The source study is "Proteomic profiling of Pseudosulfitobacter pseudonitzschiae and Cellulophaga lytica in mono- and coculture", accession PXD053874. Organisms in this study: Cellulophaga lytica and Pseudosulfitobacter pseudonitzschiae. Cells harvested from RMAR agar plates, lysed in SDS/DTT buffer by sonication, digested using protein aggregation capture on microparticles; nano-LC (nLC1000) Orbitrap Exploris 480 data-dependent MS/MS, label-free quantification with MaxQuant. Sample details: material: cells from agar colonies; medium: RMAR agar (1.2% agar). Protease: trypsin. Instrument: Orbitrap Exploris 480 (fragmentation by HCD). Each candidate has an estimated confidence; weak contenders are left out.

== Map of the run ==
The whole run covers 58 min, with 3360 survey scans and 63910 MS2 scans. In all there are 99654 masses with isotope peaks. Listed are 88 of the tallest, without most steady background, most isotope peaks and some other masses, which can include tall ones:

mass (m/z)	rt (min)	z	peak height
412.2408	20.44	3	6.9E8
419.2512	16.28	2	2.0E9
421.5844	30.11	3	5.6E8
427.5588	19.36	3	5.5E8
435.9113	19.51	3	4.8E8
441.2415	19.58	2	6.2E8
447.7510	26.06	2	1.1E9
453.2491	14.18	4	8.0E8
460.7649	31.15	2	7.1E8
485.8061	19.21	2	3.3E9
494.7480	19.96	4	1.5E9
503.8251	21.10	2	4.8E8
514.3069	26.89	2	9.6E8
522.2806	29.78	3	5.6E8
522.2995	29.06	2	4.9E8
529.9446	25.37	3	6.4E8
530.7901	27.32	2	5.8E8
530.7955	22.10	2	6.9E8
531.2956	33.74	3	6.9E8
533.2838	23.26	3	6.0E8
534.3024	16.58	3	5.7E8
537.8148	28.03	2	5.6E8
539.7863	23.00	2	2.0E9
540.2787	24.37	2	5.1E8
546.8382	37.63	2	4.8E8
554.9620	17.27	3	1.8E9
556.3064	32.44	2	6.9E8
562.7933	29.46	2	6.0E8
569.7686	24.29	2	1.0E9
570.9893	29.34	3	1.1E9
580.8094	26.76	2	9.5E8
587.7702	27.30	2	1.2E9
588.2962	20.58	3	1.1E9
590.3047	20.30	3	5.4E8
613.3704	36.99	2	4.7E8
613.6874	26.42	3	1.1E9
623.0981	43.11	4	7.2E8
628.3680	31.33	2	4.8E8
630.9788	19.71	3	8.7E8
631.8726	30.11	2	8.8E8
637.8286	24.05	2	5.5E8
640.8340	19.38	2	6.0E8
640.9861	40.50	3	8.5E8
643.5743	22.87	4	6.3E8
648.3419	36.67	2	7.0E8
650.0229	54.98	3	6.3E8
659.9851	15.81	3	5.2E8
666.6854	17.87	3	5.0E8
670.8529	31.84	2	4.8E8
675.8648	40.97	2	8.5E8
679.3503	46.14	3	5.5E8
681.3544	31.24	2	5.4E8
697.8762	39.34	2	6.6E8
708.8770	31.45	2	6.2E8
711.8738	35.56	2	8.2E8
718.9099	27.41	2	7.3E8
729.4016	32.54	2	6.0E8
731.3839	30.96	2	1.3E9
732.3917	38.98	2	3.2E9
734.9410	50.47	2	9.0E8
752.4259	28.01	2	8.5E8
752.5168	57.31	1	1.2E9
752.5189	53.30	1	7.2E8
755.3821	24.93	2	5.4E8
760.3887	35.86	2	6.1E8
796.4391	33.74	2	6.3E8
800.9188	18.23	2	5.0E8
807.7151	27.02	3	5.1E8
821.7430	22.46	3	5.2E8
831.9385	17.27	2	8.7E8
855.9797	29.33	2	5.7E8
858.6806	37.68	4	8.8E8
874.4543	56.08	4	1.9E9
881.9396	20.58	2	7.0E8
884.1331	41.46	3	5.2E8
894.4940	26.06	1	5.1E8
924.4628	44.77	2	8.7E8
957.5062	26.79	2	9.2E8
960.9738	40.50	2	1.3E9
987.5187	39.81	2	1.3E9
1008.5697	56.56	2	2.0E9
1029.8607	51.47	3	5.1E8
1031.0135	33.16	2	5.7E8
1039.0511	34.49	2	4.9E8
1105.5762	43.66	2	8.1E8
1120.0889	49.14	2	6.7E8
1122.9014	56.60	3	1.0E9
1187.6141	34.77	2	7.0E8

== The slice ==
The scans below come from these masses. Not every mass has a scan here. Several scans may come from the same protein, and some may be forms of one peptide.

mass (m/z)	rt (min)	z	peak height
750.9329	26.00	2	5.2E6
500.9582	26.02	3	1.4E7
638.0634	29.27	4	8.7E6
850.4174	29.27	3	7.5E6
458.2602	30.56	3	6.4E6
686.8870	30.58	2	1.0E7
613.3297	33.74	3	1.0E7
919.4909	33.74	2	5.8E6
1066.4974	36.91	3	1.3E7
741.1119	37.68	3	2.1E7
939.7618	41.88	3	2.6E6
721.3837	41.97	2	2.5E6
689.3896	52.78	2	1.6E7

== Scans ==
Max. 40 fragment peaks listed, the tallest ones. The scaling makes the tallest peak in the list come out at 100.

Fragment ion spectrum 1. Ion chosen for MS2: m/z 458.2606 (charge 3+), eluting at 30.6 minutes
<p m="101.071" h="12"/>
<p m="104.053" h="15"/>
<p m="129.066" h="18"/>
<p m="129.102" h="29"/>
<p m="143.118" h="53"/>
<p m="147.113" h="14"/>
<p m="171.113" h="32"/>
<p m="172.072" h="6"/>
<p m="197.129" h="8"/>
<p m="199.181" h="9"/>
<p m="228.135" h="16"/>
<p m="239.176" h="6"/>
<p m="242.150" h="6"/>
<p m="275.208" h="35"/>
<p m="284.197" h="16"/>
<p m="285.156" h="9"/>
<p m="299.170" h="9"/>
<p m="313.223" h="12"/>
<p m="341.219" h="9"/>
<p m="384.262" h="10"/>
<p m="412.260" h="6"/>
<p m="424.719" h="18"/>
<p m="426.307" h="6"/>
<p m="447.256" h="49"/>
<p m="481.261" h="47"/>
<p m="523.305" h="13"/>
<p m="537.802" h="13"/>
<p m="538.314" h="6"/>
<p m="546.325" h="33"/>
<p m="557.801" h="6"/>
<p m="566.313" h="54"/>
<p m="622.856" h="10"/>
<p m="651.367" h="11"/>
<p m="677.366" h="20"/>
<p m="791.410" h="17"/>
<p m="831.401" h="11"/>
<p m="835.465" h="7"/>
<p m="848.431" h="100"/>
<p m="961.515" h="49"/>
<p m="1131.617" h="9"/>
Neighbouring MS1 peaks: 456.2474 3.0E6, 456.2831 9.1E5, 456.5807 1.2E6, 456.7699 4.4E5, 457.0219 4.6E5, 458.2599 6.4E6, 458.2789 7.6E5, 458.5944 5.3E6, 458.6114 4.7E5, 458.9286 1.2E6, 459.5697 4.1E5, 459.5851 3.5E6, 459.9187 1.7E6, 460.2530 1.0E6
Fragment matches: 101.07 [a2+], 104.05 [immonium M], 129.07 [b2+], 129.10 [y1-H2O+], 143.12 [internal GL-CO], 147.11 [y1+], 171.11 [internal GL], 172.07 [internal GN], 228.14 [internal GLG], 242.15 [b3+], 275.21 [y2+], 284.20 [internal LGL], 285.16 [internal LGN], 299.17 [b4+], 341.22 [internal GLGL], 384.26 [a5+], 412.26 [b5+], 424.72 [y8++], 447.26 [y4+], 481.26 [y9++], 537.80 [y10++], 546.33 [y5+], 557.80 [y11-NH3++], 566.31 [y11++], 622.86 [y12++], 651.37 [y13++], 677.37 [y6+], 791.41 [y7+], 831.40 [y8-NH3+], 848.43 [y8+], 961.52 [y9+], 1131.62 [y11+]
Proposed peptide: AGLGLLGNMVGDKK
Probability: 0.99
Protein: D-lactate dehydrogenase (Cytochrome) (Celly_2821, F0RBI8)

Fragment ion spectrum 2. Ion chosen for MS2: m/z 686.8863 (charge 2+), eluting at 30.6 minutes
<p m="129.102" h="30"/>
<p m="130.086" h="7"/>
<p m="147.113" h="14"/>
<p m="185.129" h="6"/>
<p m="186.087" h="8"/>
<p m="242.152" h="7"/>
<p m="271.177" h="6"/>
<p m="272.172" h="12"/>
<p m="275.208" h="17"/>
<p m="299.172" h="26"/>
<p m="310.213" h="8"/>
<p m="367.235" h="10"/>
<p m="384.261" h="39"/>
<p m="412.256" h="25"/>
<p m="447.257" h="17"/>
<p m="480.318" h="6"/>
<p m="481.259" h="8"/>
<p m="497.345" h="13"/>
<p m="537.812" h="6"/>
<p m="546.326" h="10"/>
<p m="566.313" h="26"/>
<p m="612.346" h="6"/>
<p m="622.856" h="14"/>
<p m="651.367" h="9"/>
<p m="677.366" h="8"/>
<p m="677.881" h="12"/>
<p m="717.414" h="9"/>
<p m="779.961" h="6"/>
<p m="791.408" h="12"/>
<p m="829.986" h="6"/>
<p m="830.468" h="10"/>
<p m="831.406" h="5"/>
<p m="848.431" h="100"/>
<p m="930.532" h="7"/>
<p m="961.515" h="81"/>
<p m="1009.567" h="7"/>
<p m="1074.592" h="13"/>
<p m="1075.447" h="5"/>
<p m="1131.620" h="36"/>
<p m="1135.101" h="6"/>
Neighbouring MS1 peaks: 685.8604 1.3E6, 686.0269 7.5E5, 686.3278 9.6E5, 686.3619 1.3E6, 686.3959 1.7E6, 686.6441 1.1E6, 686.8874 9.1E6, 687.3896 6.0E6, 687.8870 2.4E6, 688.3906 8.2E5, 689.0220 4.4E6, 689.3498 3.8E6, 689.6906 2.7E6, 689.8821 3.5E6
Same neutral mass as scan 1, in a different charge state and at about the same time. The peaks in common include that scan's y7+, y8+, y9+, y9++, y11+, y11++, y12++ and y13++.
Fragment matches: 129.10 [y1-H2O+], 130.09 [y1-NH3+], 147.11 [y1+], 242.15 [b3+], 271.18 [a4+], 275.21 [y2+], 299.17 [b4+], 384.26 [a5+], 412.26 [b5+], 447.26 [y4+], 481.26 [y9++], 546.33 [y5+], 566.31 [y11++], 622.86 [y12++], 651.37 [y13++], 677.37 [y6+], 677.88 [precursor-H2O++], 791.41 [y7+], 831.41 [y8-NH3+], 848.43 [y8+], 961.52 [y9+], 1074.59 [y10+], 1131.62 [y11+]
Proposed peptide: AGLGLLGNMVGDKK
Probability: 0.99
Protein: D-lactate dehydrogenase (Cytochrome) (Celly_2821, F0RBI8)

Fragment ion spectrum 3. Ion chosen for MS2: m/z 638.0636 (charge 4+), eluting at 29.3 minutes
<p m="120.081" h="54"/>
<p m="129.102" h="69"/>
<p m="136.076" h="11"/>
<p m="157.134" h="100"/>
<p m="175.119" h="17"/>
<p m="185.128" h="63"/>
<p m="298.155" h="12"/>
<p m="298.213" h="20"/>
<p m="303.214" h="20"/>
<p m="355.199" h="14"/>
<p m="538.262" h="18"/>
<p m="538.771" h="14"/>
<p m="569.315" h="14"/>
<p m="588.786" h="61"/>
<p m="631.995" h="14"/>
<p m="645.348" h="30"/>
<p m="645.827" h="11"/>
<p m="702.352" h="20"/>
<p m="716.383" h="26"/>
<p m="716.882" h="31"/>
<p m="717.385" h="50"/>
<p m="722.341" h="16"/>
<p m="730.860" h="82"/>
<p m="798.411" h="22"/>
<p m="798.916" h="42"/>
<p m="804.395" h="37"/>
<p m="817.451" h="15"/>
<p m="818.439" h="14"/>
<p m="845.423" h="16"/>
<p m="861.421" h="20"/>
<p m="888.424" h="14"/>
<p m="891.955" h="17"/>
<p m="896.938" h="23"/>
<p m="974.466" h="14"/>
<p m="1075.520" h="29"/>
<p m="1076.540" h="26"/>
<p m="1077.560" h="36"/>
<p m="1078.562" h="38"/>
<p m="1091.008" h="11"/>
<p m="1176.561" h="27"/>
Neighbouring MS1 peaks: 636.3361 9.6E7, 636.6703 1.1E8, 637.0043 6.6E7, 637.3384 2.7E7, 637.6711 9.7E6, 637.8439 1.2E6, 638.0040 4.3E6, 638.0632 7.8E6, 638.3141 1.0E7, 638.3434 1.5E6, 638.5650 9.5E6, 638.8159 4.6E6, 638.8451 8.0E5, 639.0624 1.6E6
Fragment matches: 120.08 [immonium F], 157.13 [a2+], 175.12 [y1+], 185.13 [b2+], 298.21 [b3+], 303.21 [y2+], 538.26 [y8++], 569.32 [y4+], 588.79 [y9++], 702.35 [y11++], 716.38 [y5+], 722.34 [y12-NH3++], 730.86 [y12++], 804.40 [y13++], 845.42 [y6+], 861.42 [y14++], 888.42 [y15-NH3++], 896.94 [y15++], 974.47 [y7+], 1075.52 [y8+], 1091.01 [y19++], 1176.56 [y9+]
Proposed peptide: AILADGSEANFGNLTTEEFHEKR
Probability: 0.99
Protein: D-lactate dehydrogenase (Cytochrome) (Celly_2821, F0RBI8)

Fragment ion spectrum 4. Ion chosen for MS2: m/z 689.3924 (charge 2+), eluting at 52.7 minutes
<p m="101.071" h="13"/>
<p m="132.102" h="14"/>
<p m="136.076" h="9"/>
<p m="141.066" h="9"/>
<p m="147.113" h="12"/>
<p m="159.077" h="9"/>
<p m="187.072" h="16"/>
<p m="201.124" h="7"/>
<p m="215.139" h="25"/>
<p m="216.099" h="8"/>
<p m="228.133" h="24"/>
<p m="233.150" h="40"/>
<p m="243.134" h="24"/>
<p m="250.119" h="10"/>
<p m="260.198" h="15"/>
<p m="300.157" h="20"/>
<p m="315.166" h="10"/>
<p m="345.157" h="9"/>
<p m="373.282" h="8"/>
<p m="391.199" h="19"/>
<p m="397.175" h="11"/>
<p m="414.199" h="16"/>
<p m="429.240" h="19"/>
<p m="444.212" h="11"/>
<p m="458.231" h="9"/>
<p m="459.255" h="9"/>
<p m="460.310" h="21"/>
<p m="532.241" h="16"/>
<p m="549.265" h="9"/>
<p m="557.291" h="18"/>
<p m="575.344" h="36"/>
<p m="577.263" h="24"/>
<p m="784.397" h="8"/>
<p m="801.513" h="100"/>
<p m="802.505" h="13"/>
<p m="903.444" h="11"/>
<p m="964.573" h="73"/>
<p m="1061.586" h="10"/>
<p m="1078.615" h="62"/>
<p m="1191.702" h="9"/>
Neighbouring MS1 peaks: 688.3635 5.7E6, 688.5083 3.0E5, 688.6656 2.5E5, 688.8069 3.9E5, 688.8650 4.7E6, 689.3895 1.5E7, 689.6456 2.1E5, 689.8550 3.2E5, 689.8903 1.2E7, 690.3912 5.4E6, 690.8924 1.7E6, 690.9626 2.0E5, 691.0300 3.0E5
Fragment matches: 136.08 [immonium Y], 147.11 [y1+], 159.08 [a2+], 187.07 [b2+], 201.12 [internal SL], 228.13 [internal LN], 260.20 [y2+], 300.16 [b3+], 373.28 [y3+], 391.20 [internal LNY], 397.18 [b4-NH3+], 414.20 [b4+], 460.31 [y4+], 549.27 [a5+], 575.34 [y5+], 577.26 [b5+], 801.51 [y7+], 964.57 [y8+], 1061.59 [y9-NH3+], 1078.62 [y9+], 1191.70 [y10+]
Proposed peptide: ADLNYLIDSLLK
Probability: 0.90
Protein: D-lactate dehydrogenase (Cytochrome) (Celly_2821, F0RBI8)

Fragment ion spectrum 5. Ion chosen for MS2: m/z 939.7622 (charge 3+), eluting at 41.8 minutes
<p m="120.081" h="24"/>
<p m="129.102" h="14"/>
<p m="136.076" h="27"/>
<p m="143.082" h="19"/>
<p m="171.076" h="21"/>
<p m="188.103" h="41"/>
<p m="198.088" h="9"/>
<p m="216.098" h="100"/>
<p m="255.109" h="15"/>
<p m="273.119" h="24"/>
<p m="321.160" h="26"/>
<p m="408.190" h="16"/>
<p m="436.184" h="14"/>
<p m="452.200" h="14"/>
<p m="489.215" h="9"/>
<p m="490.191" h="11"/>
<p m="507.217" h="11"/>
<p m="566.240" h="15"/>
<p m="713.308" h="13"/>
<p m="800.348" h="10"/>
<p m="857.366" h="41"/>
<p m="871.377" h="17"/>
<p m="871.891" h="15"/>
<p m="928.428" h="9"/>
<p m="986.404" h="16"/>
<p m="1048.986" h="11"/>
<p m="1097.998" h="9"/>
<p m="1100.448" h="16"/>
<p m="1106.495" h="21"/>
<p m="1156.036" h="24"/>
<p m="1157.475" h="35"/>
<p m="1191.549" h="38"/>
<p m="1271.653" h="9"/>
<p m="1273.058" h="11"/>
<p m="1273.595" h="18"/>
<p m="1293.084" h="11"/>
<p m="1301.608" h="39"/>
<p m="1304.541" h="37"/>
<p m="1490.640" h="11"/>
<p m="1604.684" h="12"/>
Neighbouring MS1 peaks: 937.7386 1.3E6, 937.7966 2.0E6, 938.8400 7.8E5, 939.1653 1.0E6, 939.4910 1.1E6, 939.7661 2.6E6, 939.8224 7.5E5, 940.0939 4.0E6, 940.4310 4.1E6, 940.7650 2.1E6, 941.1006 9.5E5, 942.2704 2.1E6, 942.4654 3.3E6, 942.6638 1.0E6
Fragment matches: 120.08 [immonium F], 129.10 [y1-H2O+], 136.08 [immonium Y], 188.10 [a2+], 198.09 [b2-H2O+], 216.10 [b2+], 255.11 [b3-H2O+], 273.12 [b3+], 321.16 [y2+], 408.19 [a4+], 436.18 [b4+], 452.20 [y3+], 489.22 [b5-H2O+], 490.19 [b5-NH3+], 507.22 [b5+], 566.24 [y4+], 713.31 [y5+], 800.35 [y6+], 857.37 [y7+], 871.38 [y15++], 986.40 [y8+], 1048.99 [y18++], 1100.45 [y9+], 1106.50 [y19++], 1156.04 [y20++], 1157.48 [y10+], 1191.55 [y21++], 1293.08 [y23-NH3++], 1304.54 [y11+], 1490.64 [y13+], 1604.68 [y14+]
Proposed peptide: NTGYAVDELLHNSVFGNEGSFNMC[+71.0371]K
Probability: 0.90
Protein: D-lactate dehydrogenase (Cytochrome) (Celly_2821, F0RBI8)

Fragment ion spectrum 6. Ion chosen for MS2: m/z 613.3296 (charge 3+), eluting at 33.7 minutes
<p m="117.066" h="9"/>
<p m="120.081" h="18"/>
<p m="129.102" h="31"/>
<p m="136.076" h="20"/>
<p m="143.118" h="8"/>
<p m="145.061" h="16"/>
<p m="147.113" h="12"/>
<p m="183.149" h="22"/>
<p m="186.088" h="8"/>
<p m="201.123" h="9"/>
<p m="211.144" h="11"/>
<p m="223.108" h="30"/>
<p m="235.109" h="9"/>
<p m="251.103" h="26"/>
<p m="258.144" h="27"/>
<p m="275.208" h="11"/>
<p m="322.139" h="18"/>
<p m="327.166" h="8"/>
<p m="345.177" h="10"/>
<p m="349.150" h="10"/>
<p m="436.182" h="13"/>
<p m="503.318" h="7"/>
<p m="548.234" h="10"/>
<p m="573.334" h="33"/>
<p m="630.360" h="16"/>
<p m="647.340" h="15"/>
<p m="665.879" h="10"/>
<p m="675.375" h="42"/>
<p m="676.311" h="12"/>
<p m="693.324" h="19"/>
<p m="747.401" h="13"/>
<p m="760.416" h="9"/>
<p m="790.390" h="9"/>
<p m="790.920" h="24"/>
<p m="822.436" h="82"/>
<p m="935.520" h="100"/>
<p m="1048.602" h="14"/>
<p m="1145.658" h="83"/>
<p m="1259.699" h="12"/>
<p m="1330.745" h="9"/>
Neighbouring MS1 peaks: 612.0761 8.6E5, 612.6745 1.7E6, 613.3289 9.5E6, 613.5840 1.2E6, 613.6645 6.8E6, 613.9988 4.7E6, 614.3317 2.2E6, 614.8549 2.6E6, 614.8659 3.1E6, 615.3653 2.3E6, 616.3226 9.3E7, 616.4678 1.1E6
Fragment matches: 117.07 [a2+], 120.08 [immonium F], 129.10 [y1-H2O+], 136.08 [immonium Y], 145.06 [b2+], 147.11 [y1+], 183.15 [internal PI-CO], 186.09 [internal AN], 201.12 [internal LS], 211.14 [internal PI], 223.11 [internal SY-CO], 235.11 [internal YA], 251.10 [internal SY], 258.14 [b3+], 275.21 [y2+], 322.14 [internal SYA], 327.17 [b4-H2O+], 345.18 [b4+], 349.15 [internal YAN], 436.18 [internal SYAN], 503.32 [y4+], 573.33 [y10++], 630.36 [y11++], 665.88 [y12++], 675.38 [y6+], 693.32 [b7+], 747.40 [y13++], 790.92 [y14++], 822.44 [y7+], 935.52 [y8+], 1048.60 [y9+], 1145.66 [y10+], 1259.70 [y11+], 1330.75 [y12+]
Proposed peptide: SGLSYANPILFGDDIKK
Probability: 0.99
Protein: D-lactate dehydrogenase (Cytochrome) (Celly_2821, F0RBI8)

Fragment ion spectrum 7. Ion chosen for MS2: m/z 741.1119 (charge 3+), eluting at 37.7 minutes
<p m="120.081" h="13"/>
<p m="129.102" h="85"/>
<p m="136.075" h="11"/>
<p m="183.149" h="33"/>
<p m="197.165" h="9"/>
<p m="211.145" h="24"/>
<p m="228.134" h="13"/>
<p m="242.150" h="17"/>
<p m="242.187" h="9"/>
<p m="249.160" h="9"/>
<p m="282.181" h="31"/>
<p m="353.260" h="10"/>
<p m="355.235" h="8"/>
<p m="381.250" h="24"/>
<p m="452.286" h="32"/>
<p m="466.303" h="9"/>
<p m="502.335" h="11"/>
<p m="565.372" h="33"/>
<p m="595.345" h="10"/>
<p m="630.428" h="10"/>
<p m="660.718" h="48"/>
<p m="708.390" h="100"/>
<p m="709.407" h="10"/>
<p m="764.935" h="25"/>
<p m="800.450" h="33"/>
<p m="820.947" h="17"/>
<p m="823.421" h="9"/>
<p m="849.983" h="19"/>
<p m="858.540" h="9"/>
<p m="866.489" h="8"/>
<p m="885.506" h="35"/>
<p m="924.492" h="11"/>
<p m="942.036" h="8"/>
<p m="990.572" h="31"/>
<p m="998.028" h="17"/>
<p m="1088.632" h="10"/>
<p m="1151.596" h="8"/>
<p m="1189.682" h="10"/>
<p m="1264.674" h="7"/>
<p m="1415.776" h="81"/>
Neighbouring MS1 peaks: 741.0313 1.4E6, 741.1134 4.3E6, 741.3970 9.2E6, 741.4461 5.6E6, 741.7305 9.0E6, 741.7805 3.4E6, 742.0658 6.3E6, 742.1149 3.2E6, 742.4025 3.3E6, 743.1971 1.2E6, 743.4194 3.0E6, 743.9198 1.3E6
Fragment matches: 183.15 [internal IP-CO], 211.15 [internal IP], 242.15 [internal AVA], 242.19 [b2+], 282.18 [internal PLA], 355.24 [internal LAVA], 381.25 [internal PLAV], 452.29 [internal PLAVA], 502.34 [y4+], 565.37 [internal PLAVAL], 595.35 [y10++], 630.43 [y5+], 660.72 [y18+++], 708.39 [y12++], 764.94 [y13++], 800.45 [y14++], 849.98 [y15++], 858.54 [y7+], 885.51 [y16++], 942.04 [y17++], 990.57 [y18++], 1088.63 [y9+], 1189.68 [y10+], 1415.78 [y12+]
Proposed peptide: KIPLAVALPETTEDIKTLIR
Probability: 0.99
Protein: D-lactate dehydrogenase (Cytochrome) (Celly_2821, F0RBI8)

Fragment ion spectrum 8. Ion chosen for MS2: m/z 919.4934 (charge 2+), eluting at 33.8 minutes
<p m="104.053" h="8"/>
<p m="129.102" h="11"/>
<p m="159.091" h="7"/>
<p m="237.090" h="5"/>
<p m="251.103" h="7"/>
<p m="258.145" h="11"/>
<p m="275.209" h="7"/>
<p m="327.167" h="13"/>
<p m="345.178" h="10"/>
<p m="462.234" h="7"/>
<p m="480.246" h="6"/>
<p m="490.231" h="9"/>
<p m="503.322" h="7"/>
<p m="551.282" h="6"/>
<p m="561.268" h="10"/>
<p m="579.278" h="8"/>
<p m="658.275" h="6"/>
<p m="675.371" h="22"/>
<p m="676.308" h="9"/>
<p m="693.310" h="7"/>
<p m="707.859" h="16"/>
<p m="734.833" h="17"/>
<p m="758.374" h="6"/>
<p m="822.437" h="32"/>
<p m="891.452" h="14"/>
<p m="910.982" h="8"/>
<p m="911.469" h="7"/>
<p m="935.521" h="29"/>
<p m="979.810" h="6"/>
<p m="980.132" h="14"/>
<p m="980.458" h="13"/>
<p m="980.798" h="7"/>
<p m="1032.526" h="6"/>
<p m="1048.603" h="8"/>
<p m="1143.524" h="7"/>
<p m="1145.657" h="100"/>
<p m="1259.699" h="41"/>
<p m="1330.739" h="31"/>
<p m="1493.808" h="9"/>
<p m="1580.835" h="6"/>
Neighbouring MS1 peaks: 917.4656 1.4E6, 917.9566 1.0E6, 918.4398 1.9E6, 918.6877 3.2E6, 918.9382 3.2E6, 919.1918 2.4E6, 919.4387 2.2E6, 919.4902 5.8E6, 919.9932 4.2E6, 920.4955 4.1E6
Same neutral mass as scan 6, at another charge and at about the same time. Shared peaks include that scan's y4+, y6+, y7+, y8+, y9+, y10+, y11+ and y12+.
Fragment matches: 129.10 [y1-H2O+], 251.10 [internal SY], 258.15 [b3+], 275.21 [y2+], 327.17 [b4-H2O+], 345.18 [b4+], 490.23 [b5-H2O+], 503.32 [y4+], 551.28 [a6+], 561.27 [b6-H2O+], 579.28 [b6+], 675.37 [y6+], 822.44 [y7+], 910.98 [precursor-NH3++], 935.52 [y8+], 1048.60 [y9+], 1145.66 [y10+], 1259.70 [y11+], 1330.74 [y12+], 1493.81 [y13+], 1580.84 [y14+]
Proposed peptide: SGLSYANPILFGDDIKK
Probability: 0.99
Protein: D-lactate dehydrogenase (Cytochrome) (Celly_2821, F0RBI8)

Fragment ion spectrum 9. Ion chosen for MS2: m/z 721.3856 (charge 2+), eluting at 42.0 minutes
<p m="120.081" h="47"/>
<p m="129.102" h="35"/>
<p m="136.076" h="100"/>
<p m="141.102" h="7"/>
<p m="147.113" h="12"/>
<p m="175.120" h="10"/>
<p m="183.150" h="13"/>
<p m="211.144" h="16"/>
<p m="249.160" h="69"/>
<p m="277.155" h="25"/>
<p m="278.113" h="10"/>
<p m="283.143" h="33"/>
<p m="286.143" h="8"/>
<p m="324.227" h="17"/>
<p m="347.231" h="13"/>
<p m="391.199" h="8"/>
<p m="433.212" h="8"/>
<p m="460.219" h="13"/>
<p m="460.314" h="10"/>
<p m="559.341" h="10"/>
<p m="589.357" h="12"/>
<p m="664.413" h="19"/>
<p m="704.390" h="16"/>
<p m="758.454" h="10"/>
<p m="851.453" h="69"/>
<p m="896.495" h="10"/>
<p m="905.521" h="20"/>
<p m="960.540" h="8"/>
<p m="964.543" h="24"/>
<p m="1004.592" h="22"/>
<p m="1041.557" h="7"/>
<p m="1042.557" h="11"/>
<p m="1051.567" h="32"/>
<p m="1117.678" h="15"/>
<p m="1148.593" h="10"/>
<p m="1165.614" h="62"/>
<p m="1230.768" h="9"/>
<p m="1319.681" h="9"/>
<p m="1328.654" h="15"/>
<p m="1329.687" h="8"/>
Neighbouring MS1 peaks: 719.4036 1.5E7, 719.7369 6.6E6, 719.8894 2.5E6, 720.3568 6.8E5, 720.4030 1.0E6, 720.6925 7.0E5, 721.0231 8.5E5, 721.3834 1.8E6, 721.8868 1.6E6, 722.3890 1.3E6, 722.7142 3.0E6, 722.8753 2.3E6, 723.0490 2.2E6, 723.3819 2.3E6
Fragment matches: 120.08 [immonium F], 129.10 [y1-H2O+], 136.08 [immonium Y], 147.11 [y1+], 249.16 [a2+], 277.16 [b2+], 278.11 [internal YN], 347.23 [y3+], 391.20 [b3+], 460.22 [b4-H2O+], 460.31 [y4+], 589.36 [y5+], 704.39 [y6+], 851.45 [y7+], 964.54 [y8+], 1051.57 [y9+], 1148.59 [y10-NH3+], 1165.61 [y10+]
Proposed peptide: IYNSIFDELSIK
Probability: 0.99
Protein: D-lactate dehydrogenase (Cytochrome) (Celly_2821, F0RBI8)

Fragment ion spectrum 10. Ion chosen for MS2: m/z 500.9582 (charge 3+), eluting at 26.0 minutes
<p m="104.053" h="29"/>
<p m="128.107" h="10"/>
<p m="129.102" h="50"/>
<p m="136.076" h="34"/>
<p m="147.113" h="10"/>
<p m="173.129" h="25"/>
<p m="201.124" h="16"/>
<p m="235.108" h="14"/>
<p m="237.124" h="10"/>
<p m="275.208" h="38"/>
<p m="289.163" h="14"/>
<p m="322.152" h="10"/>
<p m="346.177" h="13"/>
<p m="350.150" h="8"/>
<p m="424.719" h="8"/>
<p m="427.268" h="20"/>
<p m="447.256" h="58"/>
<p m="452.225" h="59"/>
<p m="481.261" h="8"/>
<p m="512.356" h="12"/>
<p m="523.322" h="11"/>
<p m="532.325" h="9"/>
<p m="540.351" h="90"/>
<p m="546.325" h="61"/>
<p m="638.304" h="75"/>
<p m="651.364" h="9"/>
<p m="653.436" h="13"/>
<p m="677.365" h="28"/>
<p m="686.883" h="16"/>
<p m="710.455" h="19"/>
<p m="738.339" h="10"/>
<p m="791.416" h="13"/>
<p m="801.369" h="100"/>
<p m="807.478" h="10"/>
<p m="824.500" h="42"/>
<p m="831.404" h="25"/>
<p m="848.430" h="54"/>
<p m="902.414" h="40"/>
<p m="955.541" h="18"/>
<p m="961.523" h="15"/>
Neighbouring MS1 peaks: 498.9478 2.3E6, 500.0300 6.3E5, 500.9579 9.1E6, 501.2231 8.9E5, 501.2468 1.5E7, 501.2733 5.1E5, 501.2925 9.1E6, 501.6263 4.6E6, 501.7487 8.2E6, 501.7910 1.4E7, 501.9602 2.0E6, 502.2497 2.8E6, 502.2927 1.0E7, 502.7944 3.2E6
Relative to scan 1, this peptide measures about 128.09 Da heavier. Recurring here: that scan's y5+, y6+, y7+, y8+, y8++, y9+, y9++ and y13++. Shifted by that mass: scan 1's b4+ to 427.27 (b5+ here), b5+ to 540.35 (b6+ here).
Fragment matches: 104.05 [immonium M], 129.10 [y1-H2O+], 147.11 [y1+], 275.21 [y2+], 424.72 [y8++], 427.27 [b5+], 447.26 [y4+], 481.26 [y9++], 512.36 [a6+], 523.32 [b6-NH3+], 540.35 [b6+], 546.33 [y5+], 651.36 [y13++], 653.44 [b7+], 677.37 [y6+], 686.88 [y14++], 710.46 [b8+], 791.42 [y7+], 807.48 [b9-NH3+], 824.50 [b9+], 831.40 [y8-NH3+], 848.43 [y8+], 955.54 [b10+], 961.52 [y9+]
Proposed peptide: KAGLGLLGNMVGDKK
Probability: 0.99
Protein: D-lactate dehydrogenase (Cytochrome) (Celly_2821, F0RBI8)
Probably co-isolated: VTYWYGGR/2 at m/z 501.25, with 201.12 [b2+], 289.16 [y3+], 452.23 [y4+], 638.30 [y5+], 801.37 [y6+], 902.41 [y7+]

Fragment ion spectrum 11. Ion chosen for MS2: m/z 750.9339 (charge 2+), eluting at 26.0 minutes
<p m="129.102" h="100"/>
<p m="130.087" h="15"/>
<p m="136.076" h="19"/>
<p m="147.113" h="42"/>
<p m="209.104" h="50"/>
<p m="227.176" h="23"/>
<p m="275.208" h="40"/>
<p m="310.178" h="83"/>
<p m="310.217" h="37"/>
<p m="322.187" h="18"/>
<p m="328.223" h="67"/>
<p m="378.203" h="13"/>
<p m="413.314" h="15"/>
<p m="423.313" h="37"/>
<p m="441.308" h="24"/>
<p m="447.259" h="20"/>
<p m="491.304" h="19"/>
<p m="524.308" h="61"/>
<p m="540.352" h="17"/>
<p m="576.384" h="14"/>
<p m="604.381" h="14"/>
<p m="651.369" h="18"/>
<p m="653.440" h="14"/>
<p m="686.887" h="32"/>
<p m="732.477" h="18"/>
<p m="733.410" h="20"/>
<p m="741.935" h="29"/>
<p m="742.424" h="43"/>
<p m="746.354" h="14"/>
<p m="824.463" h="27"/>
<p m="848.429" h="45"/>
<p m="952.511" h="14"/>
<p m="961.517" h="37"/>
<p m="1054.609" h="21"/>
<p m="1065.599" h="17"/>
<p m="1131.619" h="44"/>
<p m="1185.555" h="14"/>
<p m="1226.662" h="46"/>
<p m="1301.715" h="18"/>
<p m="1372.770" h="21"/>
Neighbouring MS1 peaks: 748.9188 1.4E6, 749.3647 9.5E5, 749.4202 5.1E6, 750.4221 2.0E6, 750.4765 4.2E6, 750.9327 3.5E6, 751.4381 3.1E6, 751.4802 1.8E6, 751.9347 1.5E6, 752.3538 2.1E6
The same neutral mass as scan 10, in a different charge state and at about the same time. Shared peaks include that scan's b7+, y1+, y2+, y4+, y8+, y9+, y13++ and y14++.
Fragment matches: 129.10 [y1-H2O+], 130.09 [y1-NH3+], 147.11 [y1+], 227.18 [internal LL], 275.21 [y2+], 447.26 [y4+], 540.35 [b6+], 651.37 [y13++], 653.44 [b7+], 686.89 [y14++], 741.94 [precursor-H2O++], 742.42 [precursor-NH3++], 848.43 [y8+], 961.52 [y9+], 1054.61 [b11+], 1131.62 [y11+], 1226.66 [b13+], 1301.72 [y13+], 1372.77 [y14+]
Proposed peptide: KAGLGLLGNMVGDKK
Probability: 0.99
Protein: D-lactate dehydrogenase (Cytochrome) (Celly_2821, F0RBI8)

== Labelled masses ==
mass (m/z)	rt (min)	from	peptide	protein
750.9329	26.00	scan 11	KAGLGLLGNMVGDKK	D-lactate dehydrogenase (Cytochrome) (F0RBI8)
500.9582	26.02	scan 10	KAGLGLLGNMVGDKK	D-lactate dehydrogenase (Cytochrome) (F0RBI8)
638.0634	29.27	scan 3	AILADGSEANFGNLTTEEFHEKR	D-lactate dehydrogenase (Cytochrome) (F0RBI8)
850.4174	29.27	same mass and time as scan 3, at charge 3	AILADGSEANFGNLTTEEFHEKR	D-lactate dehydrogenase (Cytochrome) (F0RBI8)
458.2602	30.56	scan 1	AGLGLLGNMVGDKK	D-lactate dehydrogenase (Cytochrome) (F0RBI8)
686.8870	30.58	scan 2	AGLGLLGNMVGDKK	D-lactate dehydrogenase (Cytochrome) (F0RBI8)
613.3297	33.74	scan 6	SGLSYANPILFGDDIKK	D-lactate dehydrogenase (Cytochrome) (F0RBI8)
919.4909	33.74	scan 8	SGLSYANPILFGDDIKK	D-lactate dehydrogenase (Cytochrome) (F0RBI8)
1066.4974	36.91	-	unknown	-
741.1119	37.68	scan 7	KIPLAVALPETTEDIKTLIR	D-lactate dehydrogenase (Cytochrome) (F0RBI8)
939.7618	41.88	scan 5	NTGYAVDELLHNSVFGNEGSFNMC[+71.0371]K	D-lactate dehydrogenase (Cytochrome) (F0RBI8)
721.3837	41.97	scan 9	IYNSIFDELSIK	D-lactate dehydrogenase (Cytochrome) (F0RBI8)
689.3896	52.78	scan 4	ADLNYLIDSLLK	D-lactate dehydrogenase (Cytochrome) (F0RBI8)

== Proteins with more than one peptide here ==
- Scans 1, 2, 3, 4, 5, 6, 7, 8, 9, 10 and 11: 8 peptides of D-lactate dehydrogenase (Cytochrome) (Celly_2821, F0RBI8). These scans cover residues 36-55, 165-187, 196-207, 226-250, 347-358, 363-379 and 385-399 of its 968 residues.